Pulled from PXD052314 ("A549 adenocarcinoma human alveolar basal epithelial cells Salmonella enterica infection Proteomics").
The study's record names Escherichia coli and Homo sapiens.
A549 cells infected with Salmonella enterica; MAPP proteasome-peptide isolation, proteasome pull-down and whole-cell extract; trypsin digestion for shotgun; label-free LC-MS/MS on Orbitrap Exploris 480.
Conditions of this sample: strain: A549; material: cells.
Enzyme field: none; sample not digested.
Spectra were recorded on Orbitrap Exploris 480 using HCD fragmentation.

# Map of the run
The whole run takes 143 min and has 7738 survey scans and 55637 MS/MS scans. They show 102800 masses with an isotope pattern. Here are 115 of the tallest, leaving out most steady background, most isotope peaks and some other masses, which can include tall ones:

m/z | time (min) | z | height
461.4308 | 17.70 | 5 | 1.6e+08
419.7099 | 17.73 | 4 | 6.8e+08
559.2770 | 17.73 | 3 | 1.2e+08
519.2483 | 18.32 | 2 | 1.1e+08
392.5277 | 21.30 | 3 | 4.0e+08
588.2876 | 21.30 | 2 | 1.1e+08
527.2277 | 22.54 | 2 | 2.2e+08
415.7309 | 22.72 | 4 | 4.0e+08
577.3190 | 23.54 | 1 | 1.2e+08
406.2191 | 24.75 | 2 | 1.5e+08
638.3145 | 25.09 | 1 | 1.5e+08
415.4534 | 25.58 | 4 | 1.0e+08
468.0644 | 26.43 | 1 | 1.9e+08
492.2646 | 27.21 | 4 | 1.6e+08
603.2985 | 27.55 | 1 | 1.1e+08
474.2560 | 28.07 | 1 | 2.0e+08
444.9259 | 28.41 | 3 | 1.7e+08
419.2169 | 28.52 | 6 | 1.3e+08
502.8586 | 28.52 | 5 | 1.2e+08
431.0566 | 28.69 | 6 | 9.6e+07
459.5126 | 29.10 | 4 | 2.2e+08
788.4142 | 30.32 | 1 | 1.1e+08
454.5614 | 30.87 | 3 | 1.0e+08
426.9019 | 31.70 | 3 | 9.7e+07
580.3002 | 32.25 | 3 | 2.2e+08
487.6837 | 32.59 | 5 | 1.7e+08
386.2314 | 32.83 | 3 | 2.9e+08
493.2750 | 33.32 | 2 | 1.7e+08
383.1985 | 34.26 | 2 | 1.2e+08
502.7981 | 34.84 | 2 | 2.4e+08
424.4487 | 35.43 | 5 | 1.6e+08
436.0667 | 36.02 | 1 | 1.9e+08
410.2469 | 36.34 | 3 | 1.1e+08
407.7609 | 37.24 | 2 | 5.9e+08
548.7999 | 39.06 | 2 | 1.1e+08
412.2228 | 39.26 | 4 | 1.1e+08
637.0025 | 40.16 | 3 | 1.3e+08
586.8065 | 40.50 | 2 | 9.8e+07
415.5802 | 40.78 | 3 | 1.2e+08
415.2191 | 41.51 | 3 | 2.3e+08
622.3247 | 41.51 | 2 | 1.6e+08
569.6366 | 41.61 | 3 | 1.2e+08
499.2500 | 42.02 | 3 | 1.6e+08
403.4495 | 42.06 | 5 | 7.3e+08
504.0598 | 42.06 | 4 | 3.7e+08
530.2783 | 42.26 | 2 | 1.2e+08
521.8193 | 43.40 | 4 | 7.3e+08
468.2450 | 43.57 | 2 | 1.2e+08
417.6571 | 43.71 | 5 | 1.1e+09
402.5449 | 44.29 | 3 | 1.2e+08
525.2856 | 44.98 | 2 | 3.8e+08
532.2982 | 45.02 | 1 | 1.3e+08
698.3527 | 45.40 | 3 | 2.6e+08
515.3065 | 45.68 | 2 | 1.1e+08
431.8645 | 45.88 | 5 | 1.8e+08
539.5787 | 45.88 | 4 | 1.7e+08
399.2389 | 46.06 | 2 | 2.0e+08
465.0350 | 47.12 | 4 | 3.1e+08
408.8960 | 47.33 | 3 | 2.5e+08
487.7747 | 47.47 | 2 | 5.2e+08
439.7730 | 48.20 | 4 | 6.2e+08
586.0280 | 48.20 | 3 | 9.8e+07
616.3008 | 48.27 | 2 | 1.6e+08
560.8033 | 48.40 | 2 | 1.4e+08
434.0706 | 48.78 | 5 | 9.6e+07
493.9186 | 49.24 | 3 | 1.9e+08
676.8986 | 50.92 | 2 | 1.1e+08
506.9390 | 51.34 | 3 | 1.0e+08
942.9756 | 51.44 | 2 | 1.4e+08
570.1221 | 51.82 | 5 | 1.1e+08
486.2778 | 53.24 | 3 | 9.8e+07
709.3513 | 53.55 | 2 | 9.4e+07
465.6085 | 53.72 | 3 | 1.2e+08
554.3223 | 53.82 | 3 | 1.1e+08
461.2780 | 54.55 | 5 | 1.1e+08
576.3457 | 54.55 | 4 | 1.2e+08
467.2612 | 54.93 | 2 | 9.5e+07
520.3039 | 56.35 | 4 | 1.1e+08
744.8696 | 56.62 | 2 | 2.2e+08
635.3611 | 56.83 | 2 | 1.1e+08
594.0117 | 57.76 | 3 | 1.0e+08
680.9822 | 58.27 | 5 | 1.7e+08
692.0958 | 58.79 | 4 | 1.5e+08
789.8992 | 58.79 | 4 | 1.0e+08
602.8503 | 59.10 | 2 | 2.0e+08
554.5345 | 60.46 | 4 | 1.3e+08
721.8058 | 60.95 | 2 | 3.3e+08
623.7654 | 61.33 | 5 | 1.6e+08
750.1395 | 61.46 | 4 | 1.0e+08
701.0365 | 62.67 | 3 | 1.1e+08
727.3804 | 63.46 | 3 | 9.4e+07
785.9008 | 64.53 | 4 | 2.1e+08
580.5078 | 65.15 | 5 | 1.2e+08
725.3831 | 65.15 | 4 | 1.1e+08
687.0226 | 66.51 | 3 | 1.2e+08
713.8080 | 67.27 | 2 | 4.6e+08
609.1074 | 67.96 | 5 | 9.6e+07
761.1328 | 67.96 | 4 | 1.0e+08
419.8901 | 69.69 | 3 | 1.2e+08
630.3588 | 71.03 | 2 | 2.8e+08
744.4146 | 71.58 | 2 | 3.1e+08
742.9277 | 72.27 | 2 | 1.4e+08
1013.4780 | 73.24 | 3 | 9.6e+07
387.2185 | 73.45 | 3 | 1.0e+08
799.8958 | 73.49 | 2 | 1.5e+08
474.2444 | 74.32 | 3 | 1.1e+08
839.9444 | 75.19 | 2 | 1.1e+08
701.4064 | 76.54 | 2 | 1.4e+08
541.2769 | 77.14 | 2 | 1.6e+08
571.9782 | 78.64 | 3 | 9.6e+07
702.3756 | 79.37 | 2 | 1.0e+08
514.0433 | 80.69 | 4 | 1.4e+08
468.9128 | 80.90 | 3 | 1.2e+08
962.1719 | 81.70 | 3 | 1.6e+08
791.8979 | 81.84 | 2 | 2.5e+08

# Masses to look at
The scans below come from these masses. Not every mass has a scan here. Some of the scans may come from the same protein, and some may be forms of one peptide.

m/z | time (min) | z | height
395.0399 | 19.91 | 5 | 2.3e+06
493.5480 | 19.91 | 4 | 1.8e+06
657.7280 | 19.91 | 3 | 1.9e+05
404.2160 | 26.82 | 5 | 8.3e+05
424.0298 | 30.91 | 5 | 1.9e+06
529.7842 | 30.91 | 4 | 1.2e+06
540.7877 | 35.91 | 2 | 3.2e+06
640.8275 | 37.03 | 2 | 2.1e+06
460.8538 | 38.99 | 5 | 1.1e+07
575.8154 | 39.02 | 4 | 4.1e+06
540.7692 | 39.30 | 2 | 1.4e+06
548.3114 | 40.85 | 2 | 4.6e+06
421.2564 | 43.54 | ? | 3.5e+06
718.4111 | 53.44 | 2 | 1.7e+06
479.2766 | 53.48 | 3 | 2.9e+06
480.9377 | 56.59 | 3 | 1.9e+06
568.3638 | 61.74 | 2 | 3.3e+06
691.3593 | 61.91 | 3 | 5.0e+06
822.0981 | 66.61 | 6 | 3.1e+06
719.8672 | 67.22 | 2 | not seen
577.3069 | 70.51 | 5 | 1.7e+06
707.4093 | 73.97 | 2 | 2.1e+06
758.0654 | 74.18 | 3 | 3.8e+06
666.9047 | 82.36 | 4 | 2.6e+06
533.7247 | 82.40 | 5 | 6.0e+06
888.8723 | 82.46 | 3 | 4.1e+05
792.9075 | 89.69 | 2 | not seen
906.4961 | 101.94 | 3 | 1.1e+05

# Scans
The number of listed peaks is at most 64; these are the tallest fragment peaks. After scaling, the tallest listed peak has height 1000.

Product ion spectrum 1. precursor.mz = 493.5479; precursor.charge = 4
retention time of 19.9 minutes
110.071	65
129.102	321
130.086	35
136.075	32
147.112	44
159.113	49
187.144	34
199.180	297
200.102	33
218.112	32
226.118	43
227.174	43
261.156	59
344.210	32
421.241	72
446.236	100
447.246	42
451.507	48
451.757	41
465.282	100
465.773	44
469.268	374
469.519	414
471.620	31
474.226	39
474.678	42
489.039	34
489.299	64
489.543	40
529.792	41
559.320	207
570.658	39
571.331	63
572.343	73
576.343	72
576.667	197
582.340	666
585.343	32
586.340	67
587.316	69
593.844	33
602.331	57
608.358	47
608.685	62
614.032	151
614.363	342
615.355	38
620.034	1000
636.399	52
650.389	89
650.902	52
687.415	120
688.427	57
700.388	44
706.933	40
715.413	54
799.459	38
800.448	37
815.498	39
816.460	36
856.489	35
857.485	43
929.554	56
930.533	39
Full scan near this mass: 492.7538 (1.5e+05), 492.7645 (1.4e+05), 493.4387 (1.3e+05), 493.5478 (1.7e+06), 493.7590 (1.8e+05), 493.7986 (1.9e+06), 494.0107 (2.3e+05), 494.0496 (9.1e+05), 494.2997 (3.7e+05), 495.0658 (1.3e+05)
Best hit: ILTRTDKTLNKKLGQNK - almost certain
From: Torsin-1A-interacting protein 2, isoform IFRG15 (TOR1AIP2, Q9H496)
Ions assigned: y1 at 147.112 | y2 at 261.156 | y4 at 446.236 | y5 at 559.320 | y6 at 687.415 | y6^2 at 344.210 | y7 at 815.498 | y10^2 at 572.343 | y11^2 at 636.399 | y15^3 at 582.340 | y16^3 at 620.034 | b2 at 227.174 | b6 at 700.388 | b8 at 929.554 | b8^2 at 465.282 | b12^2 at 706.933 | b12^3 at 471.620 | y1-18 at 129.102 | y1-17 at 130.086 | a2 at 199.180 | precursor-18^4 at 489.039 | precursor-17^4 at 489.299

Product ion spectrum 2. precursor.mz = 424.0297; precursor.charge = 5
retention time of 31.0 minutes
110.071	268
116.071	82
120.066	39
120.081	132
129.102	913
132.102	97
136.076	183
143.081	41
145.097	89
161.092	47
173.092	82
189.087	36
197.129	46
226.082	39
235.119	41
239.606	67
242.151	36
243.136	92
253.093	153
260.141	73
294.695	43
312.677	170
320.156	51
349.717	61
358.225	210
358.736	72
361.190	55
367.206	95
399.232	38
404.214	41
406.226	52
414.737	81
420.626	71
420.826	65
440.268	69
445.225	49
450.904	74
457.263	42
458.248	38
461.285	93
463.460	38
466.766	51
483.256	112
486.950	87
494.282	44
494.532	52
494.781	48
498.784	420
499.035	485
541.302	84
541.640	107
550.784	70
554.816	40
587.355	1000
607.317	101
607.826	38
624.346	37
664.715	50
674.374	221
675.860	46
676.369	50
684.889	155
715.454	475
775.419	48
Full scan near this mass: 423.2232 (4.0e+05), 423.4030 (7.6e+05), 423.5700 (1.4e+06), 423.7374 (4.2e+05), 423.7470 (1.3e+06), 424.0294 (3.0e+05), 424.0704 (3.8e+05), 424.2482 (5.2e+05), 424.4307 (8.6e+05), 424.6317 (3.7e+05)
Best hit: HDNKYIRYFPGHSKRVV - highly likely
From: WD repeat-containing protein 82 (WDR82, Q6UXN9)
Ions assigned: y5^2 at 294.695 | y12^3 at 486.950 | y13^3 at 541.302 | b2 at 253.093 | b4-17^2 at 239.606 | precursor-17^5 at 420.626 | imm. H at 110.071 | imm. F at 120.081 | imm. Y at 136.076 | precursor-17^5+i at 420.826 | y13^3+i at 541.640

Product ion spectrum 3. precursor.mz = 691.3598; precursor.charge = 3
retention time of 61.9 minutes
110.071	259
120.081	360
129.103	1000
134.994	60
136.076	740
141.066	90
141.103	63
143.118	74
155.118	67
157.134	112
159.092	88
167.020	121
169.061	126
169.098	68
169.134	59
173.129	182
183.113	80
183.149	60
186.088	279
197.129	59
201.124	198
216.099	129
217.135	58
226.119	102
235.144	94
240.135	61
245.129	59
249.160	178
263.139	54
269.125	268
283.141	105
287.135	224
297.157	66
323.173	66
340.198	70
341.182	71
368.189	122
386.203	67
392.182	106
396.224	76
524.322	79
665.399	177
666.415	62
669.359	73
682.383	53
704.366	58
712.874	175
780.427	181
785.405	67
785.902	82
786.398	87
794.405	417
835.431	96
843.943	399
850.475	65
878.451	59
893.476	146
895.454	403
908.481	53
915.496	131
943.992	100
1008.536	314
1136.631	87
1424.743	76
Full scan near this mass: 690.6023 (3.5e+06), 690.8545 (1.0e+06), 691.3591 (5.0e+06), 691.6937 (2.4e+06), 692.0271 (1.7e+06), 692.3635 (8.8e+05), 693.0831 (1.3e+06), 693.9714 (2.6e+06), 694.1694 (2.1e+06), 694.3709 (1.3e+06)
Best hit: ANTVVYSSNKIDDTIRYL - almost certain
From: WD repeat-containing protein 82 (WDR82, Q6UXN9)
Ions assigned: y5 at 665.399 | y6 at 780.427 | y7 at 895.454 | y8 at 1008.536 | y9 at 1136.631 | y11^2 at 669.359 | y12 at 1424.743 | y12^2 at 712.874 | y13^2 at 794.405 | y14^2 at 843.943 | y15^2 at 893.476 | y16^2 at 943.992 | b2 at 186.088 | b3 at 287.135 | b4 at 386.203 | y12-17^2 at 704.366 | y13-18^2 at 785.405 | y14-17^2 at 835.431 | b2-17 at 169.061 | b3-18 at 269.125 | internal-TV-28 at 173.129 | internal-TV-18 at 183.113 | internal-TV at 201.124 | internal-NT at 216.099 | internal-VY-28 at 235.144 | internal-VY at 263.139 | imm. Y at 136.076 | y13-18^2+i at 785.902 | y13-18^2+2i at 786.398

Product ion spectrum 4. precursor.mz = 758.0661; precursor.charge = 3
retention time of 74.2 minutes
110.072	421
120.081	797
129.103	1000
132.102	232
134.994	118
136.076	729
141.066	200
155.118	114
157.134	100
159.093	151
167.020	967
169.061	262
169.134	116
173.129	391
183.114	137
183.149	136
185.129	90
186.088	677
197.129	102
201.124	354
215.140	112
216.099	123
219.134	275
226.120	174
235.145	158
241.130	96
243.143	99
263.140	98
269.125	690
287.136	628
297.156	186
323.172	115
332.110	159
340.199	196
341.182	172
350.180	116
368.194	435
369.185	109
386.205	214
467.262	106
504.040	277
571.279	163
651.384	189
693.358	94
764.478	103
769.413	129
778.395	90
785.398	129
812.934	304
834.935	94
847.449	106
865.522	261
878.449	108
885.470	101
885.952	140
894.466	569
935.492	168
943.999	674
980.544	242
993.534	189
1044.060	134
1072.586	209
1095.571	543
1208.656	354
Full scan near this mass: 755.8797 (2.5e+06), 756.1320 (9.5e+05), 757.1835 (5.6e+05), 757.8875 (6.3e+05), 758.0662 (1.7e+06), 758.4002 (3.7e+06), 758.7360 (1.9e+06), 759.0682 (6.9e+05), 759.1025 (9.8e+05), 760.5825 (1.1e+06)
Relative to scan 3, this peptide measures about 200.12 Da heavier. The peaks in common include scan 3's b2, b3 and b4. Shifted by that mass, divided by the ion's charge: scan 3's y5 to 865.522 (y7 here), y6 to 980.544 (y8 here), y7 to 1095.571 (y9 here), y8 to 1208.656 (y10 here), y11^2 to 769.413 (y13^2 here).
Best hit: ANTVVYSSNKIDDTIRYLSL - almost certain
From: WD repeat-containing protein 82 (WDR82, Q6UXN9)
Ions assigned: y1 at 132.102 | y2 at 219.134 | y5 at 651.384 | y7 at 865.522 | y8 at 980.544 | y9 at 1095.571 | y10 at 1208.656 | y13^2 at 769.413 | y14^2 at 812.934 | y15^2 at 894.466 | y16^2 at 943.999 | y17^2 at 993.534 | y18^2 at 1044.060 | b2 at 186.088 | b3 at 287.136 | b4 at 386.205 | y2-18 at 201.124 | y15-17^2 at 885.952 | y16-17^2 at 935.492 | b2-17 at 169.061 | b3-18 at 269.125 | b4-18 at 368.194 | b5-18 at 467.262 | internal-TI-18 at 197.129 | internal-TI at 215.140 | internal-NT at 216.099 | internal-VY-28 at 235.145 | internal-VY at 263.140 | internal-DDT at 332.110 | imm. Y at 136.076

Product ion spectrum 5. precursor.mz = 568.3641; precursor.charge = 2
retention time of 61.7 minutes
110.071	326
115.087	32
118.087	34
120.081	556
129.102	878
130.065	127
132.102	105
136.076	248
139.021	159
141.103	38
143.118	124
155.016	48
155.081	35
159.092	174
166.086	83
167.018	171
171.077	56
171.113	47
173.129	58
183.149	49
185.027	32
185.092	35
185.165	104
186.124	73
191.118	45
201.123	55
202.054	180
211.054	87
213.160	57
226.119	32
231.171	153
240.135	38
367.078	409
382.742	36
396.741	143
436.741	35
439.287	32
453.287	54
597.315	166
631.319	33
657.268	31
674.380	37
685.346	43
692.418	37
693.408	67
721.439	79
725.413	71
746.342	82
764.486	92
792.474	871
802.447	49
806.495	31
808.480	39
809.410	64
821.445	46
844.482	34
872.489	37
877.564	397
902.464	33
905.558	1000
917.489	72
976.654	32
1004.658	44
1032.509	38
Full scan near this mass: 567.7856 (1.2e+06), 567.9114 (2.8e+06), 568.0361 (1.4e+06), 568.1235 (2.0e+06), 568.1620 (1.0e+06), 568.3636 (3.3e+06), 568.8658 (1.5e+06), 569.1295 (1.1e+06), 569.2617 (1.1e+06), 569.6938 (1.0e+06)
Best hit: none found

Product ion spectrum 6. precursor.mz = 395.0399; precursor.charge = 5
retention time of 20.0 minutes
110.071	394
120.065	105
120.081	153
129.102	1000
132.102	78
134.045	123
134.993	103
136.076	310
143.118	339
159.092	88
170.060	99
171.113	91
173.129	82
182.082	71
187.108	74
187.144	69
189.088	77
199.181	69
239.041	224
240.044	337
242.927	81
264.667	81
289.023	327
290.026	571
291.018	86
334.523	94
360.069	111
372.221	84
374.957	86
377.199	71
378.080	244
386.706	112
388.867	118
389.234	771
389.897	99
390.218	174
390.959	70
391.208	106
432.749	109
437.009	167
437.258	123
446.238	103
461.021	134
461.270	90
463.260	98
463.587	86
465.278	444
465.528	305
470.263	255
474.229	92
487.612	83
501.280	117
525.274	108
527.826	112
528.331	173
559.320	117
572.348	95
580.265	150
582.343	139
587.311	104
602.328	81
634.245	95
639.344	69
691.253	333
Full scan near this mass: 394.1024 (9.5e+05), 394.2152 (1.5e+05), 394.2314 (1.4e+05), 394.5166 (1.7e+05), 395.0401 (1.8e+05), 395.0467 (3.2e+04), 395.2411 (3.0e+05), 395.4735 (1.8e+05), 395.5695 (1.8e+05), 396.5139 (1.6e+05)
Same neutral mass as scan 1, in a different charge state and at about the same time. Recurring here: that scan's b8^2, y4, y5, y10^2 and y15^3.
Best hit: ILTRTDKTLNKKLGQNK - highly likely
From: Torsin-1A-interacting protein 2, isoform IFRG15 (TOR1AIP2, Q9H496)
Ions assigned: y4 at 446.238 | y5 at 559.320 | y10^2 at 572.348 | y15^3 at 582.343 | b8^2 at 465.278 | b14^3 at 528.331 | y1-18 at 129.102 | a2 at 199.181

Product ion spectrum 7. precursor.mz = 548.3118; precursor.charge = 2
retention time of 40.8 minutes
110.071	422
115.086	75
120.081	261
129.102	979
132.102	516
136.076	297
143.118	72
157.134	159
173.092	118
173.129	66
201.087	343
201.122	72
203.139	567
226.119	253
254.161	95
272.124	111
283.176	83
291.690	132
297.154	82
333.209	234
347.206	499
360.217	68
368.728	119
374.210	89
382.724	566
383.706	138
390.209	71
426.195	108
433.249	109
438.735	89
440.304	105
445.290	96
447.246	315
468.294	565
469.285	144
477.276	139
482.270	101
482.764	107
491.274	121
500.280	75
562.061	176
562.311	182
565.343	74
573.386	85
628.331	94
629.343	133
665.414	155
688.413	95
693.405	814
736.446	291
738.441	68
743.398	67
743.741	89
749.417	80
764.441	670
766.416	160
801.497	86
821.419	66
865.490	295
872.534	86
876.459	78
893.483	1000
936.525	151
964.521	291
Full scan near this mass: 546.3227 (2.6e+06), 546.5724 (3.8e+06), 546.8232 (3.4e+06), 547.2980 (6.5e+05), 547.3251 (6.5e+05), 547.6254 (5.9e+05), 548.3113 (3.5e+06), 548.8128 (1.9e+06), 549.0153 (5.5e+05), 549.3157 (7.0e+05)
Best hit: PRTLPQAEAL - almost certain
From: GTP:AMP phosphotransferase AK3, mitochondrial (AK3, Q9UIJ7)
Ions assigned: y1 at 132.102 | y2 at 203.139 | y6 at 628.331 | b2 at 254.161 | b4 at 468.294 | b5 at 565.343 | b5^2 at 283.176 | b6 at 693.405 | b6^2 at 347.206 | b7 at 764.441 | b7^2 at 382.724 | b8 at 893.483 | b8^2 at 447.246 | b9 at 964.521 | b9^2 at 482.764 | y9-17^2 at 491.274 | b7-17^2 at 374.210 | b8-17 at 876.459 | b8-17^2 at 438.735 | a6 at 665.414 | a7 at 736.446 | a8 at 865.490 | a9 at 936.525 | internal-AE-28 at 173.092 | internal-AE at 201.087 | internal-PQ at 226.119 | internal-AEA at 272.124 | internal-PQA at 297.154 | internal-PQAE at 426.195

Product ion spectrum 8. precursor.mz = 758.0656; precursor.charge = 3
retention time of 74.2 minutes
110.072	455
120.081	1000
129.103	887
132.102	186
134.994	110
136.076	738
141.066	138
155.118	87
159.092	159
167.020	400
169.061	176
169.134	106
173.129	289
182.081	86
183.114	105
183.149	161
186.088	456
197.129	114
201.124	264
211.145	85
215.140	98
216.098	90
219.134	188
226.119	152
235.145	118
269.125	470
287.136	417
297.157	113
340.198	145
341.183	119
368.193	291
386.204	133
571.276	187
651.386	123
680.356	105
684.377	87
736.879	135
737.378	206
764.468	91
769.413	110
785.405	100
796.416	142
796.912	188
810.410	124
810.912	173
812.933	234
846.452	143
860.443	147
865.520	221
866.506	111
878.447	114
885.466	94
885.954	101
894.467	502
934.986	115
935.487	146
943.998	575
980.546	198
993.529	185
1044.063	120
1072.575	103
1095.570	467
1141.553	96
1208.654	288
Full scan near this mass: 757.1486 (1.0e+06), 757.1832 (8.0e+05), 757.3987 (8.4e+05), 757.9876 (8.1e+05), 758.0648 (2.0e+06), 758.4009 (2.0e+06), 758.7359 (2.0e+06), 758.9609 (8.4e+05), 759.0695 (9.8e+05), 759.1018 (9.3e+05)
Same precursor as scan 4 and at about the same time. Shared peaks include scan 4's y9, y10, y13^2, y14^2, y15^2, y16^2, y17^2 and y18^2.
Best hit: ANTVVYSSNKIDDTIRYLSL - almost certain
From: WD repeat-containing protein 82 (WDR82, Q6UXN9)
Ions assigned: y1 at 132.102 | y2 at 219.134 | y5 at 651.386 | y6 at 764.468 | y7 at 865.520 | y8 at 980.546 | y9 at 1095.570 | y10 at 1208.654 | y13^2 at 769.413 | y14^2 at 812.933 | y15^2 at 894.467 | y16^2 at 943.998 | y17^2 at 993.529 | y18^2 at 1044.063 | b2 at 186.088 | b3 at 287.136 | b4 at 386.204 | y2-18 at 201.124 | y15-18^2 at 885.466 | y15-17^2 at 885.954 | y16-18^2 at 934.986 | y16-17^2 at 935.487 | b2-17 at 169.061 | b3-18 at 269.125 | b4-18 at 368.193 | internal-TI-18 at 197.129 | internal-TI at 215.140 | internal-NT at 216.098 | imm. Y at 136.076

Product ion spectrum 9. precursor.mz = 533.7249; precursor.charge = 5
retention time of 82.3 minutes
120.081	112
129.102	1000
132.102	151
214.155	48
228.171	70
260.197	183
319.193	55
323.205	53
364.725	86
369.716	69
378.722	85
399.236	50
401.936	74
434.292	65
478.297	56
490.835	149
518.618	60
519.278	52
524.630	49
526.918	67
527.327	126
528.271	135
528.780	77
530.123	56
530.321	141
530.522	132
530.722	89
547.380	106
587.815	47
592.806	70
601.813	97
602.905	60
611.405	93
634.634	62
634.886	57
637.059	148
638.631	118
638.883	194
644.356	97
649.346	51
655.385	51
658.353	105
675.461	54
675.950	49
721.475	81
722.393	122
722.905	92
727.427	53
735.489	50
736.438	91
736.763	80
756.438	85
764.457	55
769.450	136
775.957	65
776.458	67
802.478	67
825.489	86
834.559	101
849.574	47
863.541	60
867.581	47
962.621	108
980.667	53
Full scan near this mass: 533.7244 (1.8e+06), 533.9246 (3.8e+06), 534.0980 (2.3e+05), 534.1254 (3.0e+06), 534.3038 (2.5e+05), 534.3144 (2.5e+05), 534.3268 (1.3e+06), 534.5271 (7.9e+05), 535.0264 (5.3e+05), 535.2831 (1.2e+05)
Best hit: (+42.01)-SLRKQTPSDFLKQIIGRPVVVKL - almost certain
From: U6 snRNA-associated Sm-like protein LSm6 (LSM6, P62312)
Ions assigned: y1 at 132.102 | y2 at 260.197 | y8 at 867.581 | y8^2 at 434.292 | y9 at 980.667 | y9^2 at 490.835 | y10^2 at 547.380 | y11^2 at 611.405 | y12^2 at 675.461 | y17^3 at 637.059 | b3 at 399.236 | b4 at 527.327 | b5 at 655.385 | b6 at 756.438 | b6^2 at 378.722 | b9^2 at 528.271 | b10^2 at 601.813 | b11^2 at 658.353 | b12^2 at 722.393 | b13^3 at 524.630 | b20^3 at 769.450 | b21^3 at 802.478 | b5-18^2 at 319.193 | b6-18^2 at 369.716 | b9-18^2 at 519.278 | b10-18^2 at 592.806 | b11-18^2 at 649.346 | precursor-18^5 at 530.123 | precursor-17^5 at 530.321 | internal-VK at 228.171 | imm. F at 120.081 | precursor-17^5+i at 530.522 | precursor-17^5+2i at 530.722

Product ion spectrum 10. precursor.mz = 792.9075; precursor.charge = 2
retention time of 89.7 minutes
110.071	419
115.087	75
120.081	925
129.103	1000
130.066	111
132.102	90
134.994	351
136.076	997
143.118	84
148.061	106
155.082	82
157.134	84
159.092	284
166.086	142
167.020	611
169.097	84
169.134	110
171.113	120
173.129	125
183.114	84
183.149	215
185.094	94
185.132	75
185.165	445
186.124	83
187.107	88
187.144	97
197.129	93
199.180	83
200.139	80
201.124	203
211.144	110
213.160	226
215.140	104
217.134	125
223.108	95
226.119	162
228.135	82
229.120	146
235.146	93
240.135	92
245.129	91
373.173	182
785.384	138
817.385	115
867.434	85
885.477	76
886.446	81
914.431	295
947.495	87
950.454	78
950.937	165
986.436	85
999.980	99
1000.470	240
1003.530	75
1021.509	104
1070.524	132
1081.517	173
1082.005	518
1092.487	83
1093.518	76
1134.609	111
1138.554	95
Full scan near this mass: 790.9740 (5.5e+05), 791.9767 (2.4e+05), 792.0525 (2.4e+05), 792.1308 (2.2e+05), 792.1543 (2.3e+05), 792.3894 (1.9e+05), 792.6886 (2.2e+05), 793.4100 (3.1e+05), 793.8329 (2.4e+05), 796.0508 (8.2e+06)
Best hit: KNLTQYSWLLDGF - highly likely
From: GTP:AMP phosphotransferase AK3, mitochondrial (AK3, Q9UIJ7)
Ions assigned: y1 at 166.086 | y2 at 223.108 | y8 at 1000.470 | b8 at 1021.509 | b9 at 1134.609 | b2-17 at 226.119 | imm. F at 120.081 | imm. Y at 136.076 | imm. W at 159.092

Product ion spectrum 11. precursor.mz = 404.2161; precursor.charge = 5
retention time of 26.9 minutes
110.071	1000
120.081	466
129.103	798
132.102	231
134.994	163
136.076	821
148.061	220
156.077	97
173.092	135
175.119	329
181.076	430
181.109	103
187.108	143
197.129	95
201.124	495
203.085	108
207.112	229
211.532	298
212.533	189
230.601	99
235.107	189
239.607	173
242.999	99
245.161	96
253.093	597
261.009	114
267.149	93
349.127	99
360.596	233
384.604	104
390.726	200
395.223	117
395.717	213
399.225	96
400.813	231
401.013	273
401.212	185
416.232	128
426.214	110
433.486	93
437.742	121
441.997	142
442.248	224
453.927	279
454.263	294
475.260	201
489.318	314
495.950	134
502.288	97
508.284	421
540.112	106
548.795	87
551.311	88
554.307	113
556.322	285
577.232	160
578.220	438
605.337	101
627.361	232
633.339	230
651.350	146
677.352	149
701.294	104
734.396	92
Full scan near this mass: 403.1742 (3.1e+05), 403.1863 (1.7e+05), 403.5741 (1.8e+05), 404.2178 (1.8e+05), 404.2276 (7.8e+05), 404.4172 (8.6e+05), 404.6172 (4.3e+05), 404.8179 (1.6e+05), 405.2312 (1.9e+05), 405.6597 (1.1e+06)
Compared with scan 2, the neutral mass is about 99.07 Da lighter. Recurring here: that scan's b2. Moved by the same mass, divided by the ion's charge: scan 2's y5^2 to 245.161 (y4^2 here), y12^3 to 453.927 (y11^3 here), y13^3 to 508.284 (y12^3 here).
Best hit: HDNKYIRYFPGHSKRV - highly likely
From: WD repeat-containing protein 82 (WDR82, Q6UXN9)
Ions assigned: y4 at 489.318 | y4^2 at 245.161 | y7^2 at 390.726 | y10^3 at 416.232 | y11^3 at 453.927 | y12^3 at 508.284 | b2 at 253.093 | b3-18 at 349.127 | b4-17^2 at 239.607 | precursor-17^5 at 400.813 | imm. H at 110.071 | imm. F at 120.081 | imm. Y at 136.076 | precursor-17^5+i at 401.013 | precursor-17^5+2i at 401.212 | y11^3+i at 454.263

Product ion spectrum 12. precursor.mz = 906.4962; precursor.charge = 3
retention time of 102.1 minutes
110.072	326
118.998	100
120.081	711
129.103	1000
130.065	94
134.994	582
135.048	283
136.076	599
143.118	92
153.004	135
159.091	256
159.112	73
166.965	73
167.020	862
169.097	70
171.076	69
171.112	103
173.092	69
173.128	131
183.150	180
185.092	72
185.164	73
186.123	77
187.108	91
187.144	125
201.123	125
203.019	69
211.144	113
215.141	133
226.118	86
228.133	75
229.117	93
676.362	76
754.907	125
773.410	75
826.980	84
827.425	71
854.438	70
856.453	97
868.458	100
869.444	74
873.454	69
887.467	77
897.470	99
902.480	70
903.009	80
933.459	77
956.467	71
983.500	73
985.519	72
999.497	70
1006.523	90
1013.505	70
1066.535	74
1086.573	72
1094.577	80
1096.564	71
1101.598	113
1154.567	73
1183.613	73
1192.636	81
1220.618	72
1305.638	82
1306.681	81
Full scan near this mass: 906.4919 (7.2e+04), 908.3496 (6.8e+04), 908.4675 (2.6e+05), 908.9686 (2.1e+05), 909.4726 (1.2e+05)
Best hit: none found

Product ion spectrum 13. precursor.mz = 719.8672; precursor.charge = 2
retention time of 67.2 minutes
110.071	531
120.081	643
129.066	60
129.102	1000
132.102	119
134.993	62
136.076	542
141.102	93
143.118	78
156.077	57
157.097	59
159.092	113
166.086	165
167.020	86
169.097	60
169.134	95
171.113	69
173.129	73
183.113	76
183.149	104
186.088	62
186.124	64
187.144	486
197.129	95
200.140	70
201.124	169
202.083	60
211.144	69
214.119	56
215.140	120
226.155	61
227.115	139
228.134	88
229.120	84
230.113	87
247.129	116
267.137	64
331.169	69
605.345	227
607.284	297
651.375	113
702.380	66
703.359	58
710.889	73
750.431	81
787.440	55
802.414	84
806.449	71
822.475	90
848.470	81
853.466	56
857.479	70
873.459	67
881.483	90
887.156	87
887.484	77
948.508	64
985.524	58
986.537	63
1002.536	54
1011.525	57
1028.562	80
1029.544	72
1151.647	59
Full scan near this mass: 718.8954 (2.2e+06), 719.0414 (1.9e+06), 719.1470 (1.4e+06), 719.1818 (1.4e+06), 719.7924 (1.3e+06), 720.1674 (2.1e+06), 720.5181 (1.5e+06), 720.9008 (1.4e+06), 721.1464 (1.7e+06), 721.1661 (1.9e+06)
Best hit: AGVNSEMVKLYDL - almost certain
From: WD repeat-containing protein 82 (WDR82, Q6UXN9)
Ions assigned: y1 at 132.102 | y2 at 247.129 | y5 at 651.375 | y6 at 750.431 | y7 at 881.483 | b2 at 129.066 | b3 at 228.134 | b10 at 1029.544 | y2-18 at 229.120 | b10-18 at 1011.525 | a3 at 200.140 | imm. Y at 136.076

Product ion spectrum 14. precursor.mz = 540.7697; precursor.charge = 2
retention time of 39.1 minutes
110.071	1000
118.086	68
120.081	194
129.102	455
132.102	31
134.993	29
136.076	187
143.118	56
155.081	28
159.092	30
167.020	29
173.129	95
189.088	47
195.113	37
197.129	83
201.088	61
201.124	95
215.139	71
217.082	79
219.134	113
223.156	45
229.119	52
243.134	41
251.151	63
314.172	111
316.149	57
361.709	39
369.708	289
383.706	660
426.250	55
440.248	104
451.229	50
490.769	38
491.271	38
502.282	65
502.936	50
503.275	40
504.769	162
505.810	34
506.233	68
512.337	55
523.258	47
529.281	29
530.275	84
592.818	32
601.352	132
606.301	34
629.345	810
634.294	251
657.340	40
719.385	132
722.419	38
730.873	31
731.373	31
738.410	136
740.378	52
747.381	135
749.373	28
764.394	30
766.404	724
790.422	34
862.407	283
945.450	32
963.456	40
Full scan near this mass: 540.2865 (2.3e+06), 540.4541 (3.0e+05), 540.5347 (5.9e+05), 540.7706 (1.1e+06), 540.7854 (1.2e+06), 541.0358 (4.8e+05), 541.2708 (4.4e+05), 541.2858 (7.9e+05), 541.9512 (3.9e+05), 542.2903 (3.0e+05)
Best hit: DRAYQIDTV - almost certain
From: GTP:AMP phosphotransferase AK3, mitochondrial (AK3, Q9UIJ7)
Ions assigned: y1 at 118.086 | y2 at 219.134 | b4 at 506.233 | b5 at 634.294 | b6 at 747.381 | b7 at 862.407 | b8 at 963.456 | y2-18 at 201.124 | y3-18 at 316.149 | b8-18 at 945.450 | a5 at 606.301 | a6 at 719.385 | imm. Y at 136.076

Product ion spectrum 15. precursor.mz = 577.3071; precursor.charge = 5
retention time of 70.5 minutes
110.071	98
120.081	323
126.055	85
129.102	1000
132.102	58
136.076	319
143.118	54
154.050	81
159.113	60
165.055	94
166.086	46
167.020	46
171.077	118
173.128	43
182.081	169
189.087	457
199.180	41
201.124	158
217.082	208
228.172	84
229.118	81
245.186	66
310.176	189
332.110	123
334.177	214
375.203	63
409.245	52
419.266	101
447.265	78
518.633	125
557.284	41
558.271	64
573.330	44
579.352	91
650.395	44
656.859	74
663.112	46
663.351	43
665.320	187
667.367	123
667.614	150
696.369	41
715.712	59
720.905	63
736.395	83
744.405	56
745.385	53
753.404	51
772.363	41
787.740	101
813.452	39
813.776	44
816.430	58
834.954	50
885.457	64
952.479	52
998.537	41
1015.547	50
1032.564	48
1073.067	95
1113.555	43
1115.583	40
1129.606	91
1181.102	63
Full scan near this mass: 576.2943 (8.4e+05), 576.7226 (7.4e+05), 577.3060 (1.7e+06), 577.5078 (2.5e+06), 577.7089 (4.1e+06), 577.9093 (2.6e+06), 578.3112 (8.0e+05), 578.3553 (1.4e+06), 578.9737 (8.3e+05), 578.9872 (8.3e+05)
Best hit: SEDLLKEHYVDLKDRPFFAGLVKY - almost certain
From: Nucleoside diphosphate kinase A (NME1, P15531)
Ions assigned: y1 at 182.081 | y2 at 310.176 | y3 at 409.245 | y5 at 579.352 | y6 at 650.395 | y11^2 at 656.859 | y12^2 at 720.905 | y13^3 at 518.633 | y14^2 at 834.954 | y20^3 at 813.452 | b2 at 217.082 | b3 at 332.110 | b5 at 558.271 | b8 at 952.479 | b11^2 at 665.320 | b20^2 at 1181.102 | b20^3 at 787.740 | a2 at 189.087 | internal-DL-28 at 201.124 | internal-VK at 228.172 | internal-DL at 229.118 | imm. H at 110.071 | imm. F at 120.081 | imm. Y at 136.076

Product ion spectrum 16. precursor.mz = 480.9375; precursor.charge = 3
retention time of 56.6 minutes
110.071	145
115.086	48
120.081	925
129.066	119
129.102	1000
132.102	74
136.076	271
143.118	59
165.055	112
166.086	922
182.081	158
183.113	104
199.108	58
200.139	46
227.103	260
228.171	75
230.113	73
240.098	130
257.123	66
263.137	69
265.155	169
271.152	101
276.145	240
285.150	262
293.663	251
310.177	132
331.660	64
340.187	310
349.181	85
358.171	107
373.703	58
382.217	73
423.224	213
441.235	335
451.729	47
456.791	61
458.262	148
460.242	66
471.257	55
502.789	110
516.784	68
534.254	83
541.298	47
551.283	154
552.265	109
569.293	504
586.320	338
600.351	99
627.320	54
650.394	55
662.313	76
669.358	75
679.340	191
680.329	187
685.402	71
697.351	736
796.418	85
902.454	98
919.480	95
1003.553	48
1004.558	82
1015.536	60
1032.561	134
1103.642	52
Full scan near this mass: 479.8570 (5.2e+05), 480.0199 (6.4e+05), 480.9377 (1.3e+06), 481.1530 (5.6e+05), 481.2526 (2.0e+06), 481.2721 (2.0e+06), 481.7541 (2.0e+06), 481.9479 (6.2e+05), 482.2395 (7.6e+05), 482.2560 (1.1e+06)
Against scan 15, this peptide measures about 1441.71 Da lighter. Recurring here: scan 15's y1, y2 and y6. Moved by the same mass, divided by the ion's charge: that scan's b20^2 to 460.242 (b8^2 here).
Best hit: KDRPFFAGLVKY - highly likely
From: Nucleoside diphosphate kinase A (NME1, P15531)
Ions assigned: y1 at 182.081 | y2 at 310.177 | y6 at 650.394 | b8 at 919.480 | b8^2 at 460.242 | b9 at 1032.561 | b9^2 at 516.784 | b2-17 at 227.103 | b3-18 at 382.217 | b5-17 at 627.320 | b7-17^2 at 423.224 | b8-17 at 902.454 | b8-17^2 at 451.729 | b9-17 at 1015.536 | imm. F at 120.081 | imm. Y at 136.076

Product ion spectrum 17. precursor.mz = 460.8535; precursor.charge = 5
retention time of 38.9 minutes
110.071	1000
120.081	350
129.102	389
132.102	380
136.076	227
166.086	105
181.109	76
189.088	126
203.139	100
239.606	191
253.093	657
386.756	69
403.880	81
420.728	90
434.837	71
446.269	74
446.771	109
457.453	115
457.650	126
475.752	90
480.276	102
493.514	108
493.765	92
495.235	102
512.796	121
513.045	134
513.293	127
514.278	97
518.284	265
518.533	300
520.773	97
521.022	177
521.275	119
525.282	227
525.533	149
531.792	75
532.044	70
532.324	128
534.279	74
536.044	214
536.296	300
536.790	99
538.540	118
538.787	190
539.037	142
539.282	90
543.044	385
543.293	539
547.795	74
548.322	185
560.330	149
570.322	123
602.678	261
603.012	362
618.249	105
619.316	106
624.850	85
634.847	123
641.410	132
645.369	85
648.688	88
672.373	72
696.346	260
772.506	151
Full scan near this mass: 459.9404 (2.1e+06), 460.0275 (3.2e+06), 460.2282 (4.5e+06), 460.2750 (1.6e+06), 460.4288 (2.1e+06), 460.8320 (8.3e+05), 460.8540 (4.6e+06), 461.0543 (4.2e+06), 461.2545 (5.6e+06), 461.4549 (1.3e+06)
Against scan 2, the neutral mass is about 184.12 Da heavier. Shared peaks include scan 2's b2. Shifted by that mass, divided by the ion's charge: scan 2's y5^2 to 386.756 (y7^2 here), y12^3 to 548.322 (y14^3 here), y13^3 to 602.678 (y15^3 here).
Best hit: HDNKYIRYFPGHSKRVVAL - almost certain
From: WD repeat-containing protein 82 (WDR82, Q6UXN9)
Ions assigned: y1 at 132.102 | y2 at 203.139 | y7 at 772.506 | y7^2 at 386.756 | y10^2 at 532.324 | y14^3 at 548.322 | y15^3 at 602.678 | y16^3 at 645.369 | b2 at 253.093 | b4 at 495.235 | b9^2 at 619.316 | b11^2 at 696.346 | y8-17^2 at 446.771 | b4-17^2 at 239.606 | precursor-17^5 at 457.453 | imm. H at 110.071 | imm. F at 120.081 | imm. Y at 136.076 | precursor-17^5+i at 457.650 | y15^3+i at 603.012

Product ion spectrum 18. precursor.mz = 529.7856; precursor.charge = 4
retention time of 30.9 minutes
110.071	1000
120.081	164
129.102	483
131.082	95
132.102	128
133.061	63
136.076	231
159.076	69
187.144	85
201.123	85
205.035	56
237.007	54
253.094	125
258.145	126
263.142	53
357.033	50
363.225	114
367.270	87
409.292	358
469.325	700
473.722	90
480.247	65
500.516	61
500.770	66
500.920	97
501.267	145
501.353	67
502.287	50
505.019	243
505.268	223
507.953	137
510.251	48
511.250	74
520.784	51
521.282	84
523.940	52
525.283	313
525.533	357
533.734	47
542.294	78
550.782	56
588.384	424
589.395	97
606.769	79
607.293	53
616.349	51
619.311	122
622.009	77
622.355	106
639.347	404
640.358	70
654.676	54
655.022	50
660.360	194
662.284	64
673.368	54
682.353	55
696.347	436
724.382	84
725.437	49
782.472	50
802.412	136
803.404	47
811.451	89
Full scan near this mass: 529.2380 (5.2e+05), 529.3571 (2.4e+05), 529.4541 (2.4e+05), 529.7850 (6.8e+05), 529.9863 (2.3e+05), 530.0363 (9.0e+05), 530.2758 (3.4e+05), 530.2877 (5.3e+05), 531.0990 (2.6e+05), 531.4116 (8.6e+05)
Compared with scan 17, this peptide measures about 184.12 Da lighter. The peaks in common include scan 17's b2, b9^2 and b11^2. Shifted by that mass: that scan's y7 to 588.384 (y5 here).
Best hit: HDNKYIRYFPGHSKRVV - almost certain
From: WD repeat-containing protein 82 (WDR82, Q6UXN9)
Ions assigned: y4 at 501.353 | y5 at 588.384 | y6 at 725.437 | y6^2 at 363.225 | y7 at 782.472 | y11^2 at 673.368 | y13^2 at 811.451 | y15^3 at 622.009 | y16^3 at 660.360 | b2 at 253.094 | b9^2 at 619.311 | b11^2 at 696.347 | b12^3 at 510.251 | precursor-18^4 at 525.283 | precursor-17^4 at 525.533 | imm. H at 110.071 | imm. F at 120.081 | imm. Y at 136.076

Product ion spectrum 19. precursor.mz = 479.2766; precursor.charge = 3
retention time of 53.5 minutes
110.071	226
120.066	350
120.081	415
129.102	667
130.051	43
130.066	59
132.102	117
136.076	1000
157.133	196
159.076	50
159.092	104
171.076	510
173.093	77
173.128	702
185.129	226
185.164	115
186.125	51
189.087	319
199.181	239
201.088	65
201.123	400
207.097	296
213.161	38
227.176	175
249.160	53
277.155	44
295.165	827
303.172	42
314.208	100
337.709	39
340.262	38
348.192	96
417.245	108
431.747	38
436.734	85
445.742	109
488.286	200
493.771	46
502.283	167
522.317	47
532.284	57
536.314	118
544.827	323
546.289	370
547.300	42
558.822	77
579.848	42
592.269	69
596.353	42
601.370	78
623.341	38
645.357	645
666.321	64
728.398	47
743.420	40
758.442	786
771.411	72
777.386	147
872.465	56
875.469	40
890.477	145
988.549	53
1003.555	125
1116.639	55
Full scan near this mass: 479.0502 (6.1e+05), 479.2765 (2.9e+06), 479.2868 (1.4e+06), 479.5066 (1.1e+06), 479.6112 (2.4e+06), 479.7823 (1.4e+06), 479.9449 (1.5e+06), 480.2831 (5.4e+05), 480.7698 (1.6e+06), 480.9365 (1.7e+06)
Best hit: KFSNDGKLILIST - almost certain
From: WD repeat-containing protein 82 (WDR82, Q6UXN9)
Ions assigned: y1 at 120.066 | y2 at 207.097 | b5 at 592.269 | b7 at 777.386 | b8 at 890.477 | b8^2 at 445.742 | b9 at 1003.555 | b9^2 at 502.283 | b10 at 1116.639 | b10^2 at 558.822 | y2-18 at 189.087 | y12-18^2 at 645.357 | b8-18 at 872.465 | b8-18^2 at 436.734 | b9-17^2 at 493.771 | internal-LIS at 314.208 | internal-LIL at 340.262 | imm. F at 120.081

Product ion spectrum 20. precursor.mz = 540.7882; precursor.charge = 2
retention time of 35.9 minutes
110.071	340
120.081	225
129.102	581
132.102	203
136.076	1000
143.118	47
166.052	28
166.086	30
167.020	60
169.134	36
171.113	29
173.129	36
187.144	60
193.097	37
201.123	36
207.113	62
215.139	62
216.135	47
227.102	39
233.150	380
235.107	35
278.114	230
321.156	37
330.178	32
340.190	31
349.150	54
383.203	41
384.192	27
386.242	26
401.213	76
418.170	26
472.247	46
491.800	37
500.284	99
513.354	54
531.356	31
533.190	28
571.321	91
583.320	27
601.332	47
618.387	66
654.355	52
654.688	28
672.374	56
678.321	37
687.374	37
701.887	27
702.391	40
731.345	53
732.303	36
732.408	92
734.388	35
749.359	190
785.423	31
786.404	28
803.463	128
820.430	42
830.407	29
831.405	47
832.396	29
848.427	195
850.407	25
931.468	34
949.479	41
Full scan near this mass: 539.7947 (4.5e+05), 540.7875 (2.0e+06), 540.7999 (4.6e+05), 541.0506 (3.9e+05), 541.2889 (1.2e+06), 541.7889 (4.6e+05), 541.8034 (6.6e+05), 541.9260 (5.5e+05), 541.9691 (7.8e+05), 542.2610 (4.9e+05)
Best hit: GGYANSKAVTL - almost certain
From: WD repeat-containing protein 82 (WDR82, Q6UXN9)
Ions assigned: y1 at 132.102 | y2 at 233.150 | y5 at 531.356 | y6 at 618.387 | y8 at 803.463 | b3 at 278.114 | b4 at 349.150 | b7 at 678.321 | b8 at 749.359 | b9 at 848.427 | b10 at 949.479 | y2-18 at 215.139 | b8-18 at 731.345 | b9-17 at 831.405 | b10-18 at 931.468 | a4 at 321.156 | a9 at 820.430 | internal-AV-28 at 143.118 | internal-AV at 171.113 | internal-VT-28 at 173.129 | internal-VT at 201.123 | internal-YA-28 at 207.113 | internal-SK at 216.135 | internal-YA at 235.107 | internal-NSK at 330.178 | internal-SKAV at 386.242 | internal-ANSK at 401.213 | imm. Y at 136.076

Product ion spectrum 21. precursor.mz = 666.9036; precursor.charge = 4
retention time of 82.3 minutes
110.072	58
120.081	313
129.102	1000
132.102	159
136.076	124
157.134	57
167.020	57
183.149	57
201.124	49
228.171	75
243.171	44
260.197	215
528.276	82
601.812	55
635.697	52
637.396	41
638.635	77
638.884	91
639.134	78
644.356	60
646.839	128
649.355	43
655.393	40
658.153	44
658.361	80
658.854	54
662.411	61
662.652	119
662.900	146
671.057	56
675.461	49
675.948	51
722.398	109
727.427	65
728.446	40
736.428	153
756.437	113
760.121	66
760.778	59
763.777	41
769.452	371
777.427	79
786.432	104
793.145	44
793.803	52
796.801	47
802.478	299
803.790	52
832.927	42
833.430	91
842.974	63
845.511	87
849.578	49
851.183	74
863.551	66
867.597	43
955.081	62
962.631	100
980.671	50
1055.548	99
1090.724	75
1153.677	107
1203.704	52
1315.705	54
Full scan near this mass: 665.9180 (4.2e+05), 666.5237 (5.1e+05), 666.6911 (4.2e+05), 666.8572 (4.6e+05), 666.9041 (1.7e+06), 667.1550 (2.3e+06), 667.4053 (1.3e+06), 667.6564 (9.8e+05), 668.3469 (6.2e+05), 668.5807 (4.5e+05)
Same neutral mass as scan 9, at another charge and at about the same time. Shared peaks include that scan's b11^2, b12^2, b20^3, b21^3, y1, y2, y9 and y12^2.
Best hit: (+42.01)-SLRKQTPSDFLKQIIGRPVVVKL - almost certain
From: U6 snRNA-associated Sm-like protein LSm6 (LSM6, P62312)
Ions assigned: y1 at 132.102 | y2 at 260.197 | y9 at 980.671 | y12^2 at 675.461 | y17^2 at 955.081 | b5 at 655.393 | b6 at 756.437 | b9 at 1055.548 | b9^2 at 528.276 | b10^2 at 601.812 | b11 at 1315.705 | b11^2 at 658.361 | b12^2 at 722.398 | b13^2 at 786.432 | b14^2 at 842.974 | b17^3 at 671.057 | b19^3 at 736.428 | b20^2 at 1153.677 | b20^3 at 769.452 | b21^3 at 802.478 | y2-17 at 243.171 | b11-18^2 at 649.355 | b13-18^2 at 777.427 | a6 at 728.446 | precursor-18^4 at 662.411 | precursor-17^4 at 662.652 | internal-VK at 228.171 | imm. F at 120.081 | precursor-17^4+i at 662.900

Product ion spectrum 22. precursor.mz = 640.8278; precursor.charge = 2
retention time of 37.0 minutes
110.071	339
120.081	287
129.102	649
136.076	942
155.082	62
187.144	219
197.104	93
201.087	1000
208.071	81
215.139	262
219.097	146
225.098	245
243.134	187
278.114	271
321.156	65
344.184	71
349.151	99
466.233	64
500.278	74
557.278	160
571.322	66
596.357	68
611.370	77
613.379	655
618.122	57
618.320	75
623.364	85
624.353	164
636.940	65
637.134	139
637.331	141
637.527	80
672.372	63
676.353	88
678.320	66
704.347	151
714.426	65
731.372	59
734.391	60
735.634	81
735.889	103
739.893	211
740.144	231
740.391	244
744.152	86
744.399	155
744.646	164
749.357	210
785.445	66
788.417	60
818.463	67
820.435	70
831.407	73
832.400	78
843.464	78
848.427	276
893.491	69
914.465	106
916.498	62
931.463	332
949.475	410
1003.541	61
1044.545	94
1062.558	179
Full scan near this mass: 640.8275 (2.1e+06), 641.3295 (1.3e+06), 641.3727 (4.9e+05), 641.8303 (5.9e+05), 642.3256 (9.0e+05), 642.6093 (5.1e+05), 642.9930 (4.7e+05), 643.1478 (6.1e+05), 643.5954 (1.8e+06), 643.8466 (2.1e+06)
Compared with scan 20, the neutral mass is about 200.08 Da heavier. Recurring here: that scan's b3, b4, b7, b8, b9 and b10. Moved by the same mass: scan 20's y6 to 818.463 (y8 here), y8 to 1003.541 (y10 here).
Best hit: GGYANSKAVTLEA - almost certain
From: WD repeat-containing protein 82 (WDR82, Q6UXN9)
Ions assigned: y2 at 219.097 | y8 at 818.463 | y10 at 1003.541 | b3 at 278.114 | b4 at 349.151 | b7 at 678.320 | b8 at 749.357 | b9 at 848.427 | b10 at 949.475 | b11 at 1062.558 | y2-18 at 201.087 | b9-17 at 831.407 | b10-18 at 931.463 | b10-18^2 at 466.233 | b11-18 at 1044.545 | a4 at 321.156 | a9 at 820.435 | internal-TLE at 344.184 | imm. Y at 136.076

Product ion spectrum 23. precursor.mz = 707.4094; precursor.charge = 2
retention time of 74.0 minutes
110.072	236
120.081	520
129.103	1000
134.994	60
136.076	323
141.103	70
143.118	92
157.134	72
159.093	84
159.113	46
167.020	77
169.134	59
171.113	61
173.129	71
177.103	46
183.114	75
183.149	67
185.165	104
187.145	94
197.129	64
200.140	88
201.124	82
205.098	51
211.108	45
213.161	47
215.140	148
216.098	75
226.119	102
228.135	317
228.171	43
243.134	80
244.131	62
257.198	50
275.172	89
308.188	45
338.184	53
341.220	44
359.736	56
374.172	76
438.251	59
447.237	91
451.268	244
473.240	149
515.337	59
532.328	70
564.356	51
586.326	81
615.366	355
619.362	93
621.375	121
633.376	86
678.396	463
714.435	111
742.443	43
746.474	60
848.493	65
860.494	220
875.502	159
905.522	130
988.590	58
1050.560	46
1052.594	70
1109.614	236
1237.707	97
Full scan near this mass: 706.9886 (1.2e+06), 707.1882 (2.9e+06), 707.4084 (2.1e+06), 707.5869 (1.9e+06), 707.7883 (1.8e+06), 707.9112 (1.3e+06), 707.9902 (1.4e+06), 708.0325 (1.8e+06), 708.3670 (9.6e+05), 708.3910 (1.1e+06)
Best hit: INLNVPFEVIKQ - highly likely
From: GTP:AMP phosphotransferase AK3, mitochondrial (AK3, Q9UIJ7)
Ions assigned: y2 at 275.172 | y7 at 860.494 | b2 at 228.135 | b3 at 341.220 | b2-17 at 211.108 | b6-18 at 633.376 | a2 at 200.140 | imm. F at 120.081

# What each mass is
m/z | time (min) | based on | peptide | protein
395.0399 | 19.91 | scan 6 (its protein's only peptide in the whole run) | ILTRTDKTLNKKLGQNK | TOR1AIP2 (rests on one peptide)
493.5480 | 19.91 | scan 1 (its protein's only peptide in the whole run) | ILTRTDKTLNKKLGQNK | TOR1AIP2 (rests on one peptide)
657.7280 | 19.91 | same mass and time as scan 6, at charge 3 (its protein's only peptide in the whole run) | ILTRTDKTLNKKLGQNK | TOR1AIP2 (rests on one peptide)
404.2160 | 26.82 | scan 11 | HDNKYIRYFPGHSKRV | WDR82
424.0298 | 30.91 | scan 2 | HDNKYIRYFPGHSKRVV | WDR82
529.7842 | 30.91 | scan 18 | HDNKYIRYFPGHSKRVV | WDR82
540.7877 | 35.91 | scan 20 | GGYANSKAVTL | WDR82
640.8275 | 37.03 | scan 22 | GGYANSKAVTLEA | WDR82
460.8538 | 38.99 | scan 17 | HDNKYIRYFPGHSKRVVAL | WDR82
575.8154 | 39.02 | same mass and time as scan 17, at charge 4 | HDNKYIRYFPGHSKRVVAL | WDR82
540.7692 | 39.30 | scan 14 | DRAYQIDTV | AK3
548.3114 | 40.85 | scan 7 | PRTLPQAEAL | AK3
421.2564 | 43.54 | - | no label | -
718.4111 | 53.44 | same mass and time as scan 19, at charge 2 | KFSNDGKLILIST | WDR82
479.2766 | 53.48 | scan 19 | KFSNDGKLILIST | WDR82
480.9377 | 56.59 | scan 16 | KDRPFFAGLVKY | NME1
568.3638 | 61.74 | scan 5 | no label | -
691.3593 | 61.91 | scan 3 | ANTVVYSSNKIDDTIRYL | WDR82
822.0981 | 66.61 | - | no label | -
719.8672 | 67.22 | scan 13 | AGVNSEMVKLYDL | WDR82
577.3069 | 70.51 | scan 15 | SEDLLKEHYVDLKDRPFFAGLVKY | NME1
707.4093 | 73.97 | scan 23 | INLNVPFEVIKQ | AK3
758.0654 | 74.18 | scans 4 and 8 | ANTVVYSSNKIDDTIRYLSL | WDR82
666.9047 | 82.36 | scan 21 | (+42.01)-SLRKQTPSDFLKQIIGRPVVVKL | LSM6
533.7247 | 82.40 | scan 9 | (+42.01)-SLRKQTPSDFLKQIIGRPVVVKL | LSM6
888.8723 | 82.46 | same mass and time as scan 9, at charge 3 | (+42.01)-SLRKQTPSDFLKQIIGRPVVVKL | LSM6
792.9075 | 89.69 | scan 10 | KNLTQYSWLLDGF | AK3
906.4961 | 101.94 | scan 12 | no label | -

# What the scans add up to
- Scans 2, 3, 4, 8, 11, 13, 17, 18, 19, 20 and 22: 9 peptides of WD repeat-containing protein 82 (WDR82, Q6UXN9). These scans cover residues 75-113, 164-176, 201-213 and 233-245 of its 313 residues.
- Scans 7, 10, 14 and 23: 4 peptides of GTP:AMP phosphotransferase AK3, mitochondrial (AK3, Q9UIJ7). These scans cover residues 80-123 of its 227 residues.
- Scans 15 and 16: 2 peptides of Nucleoside diphosphate kinase A (NME1, P15531). These scans cover residues 44-67 of its 152 residues.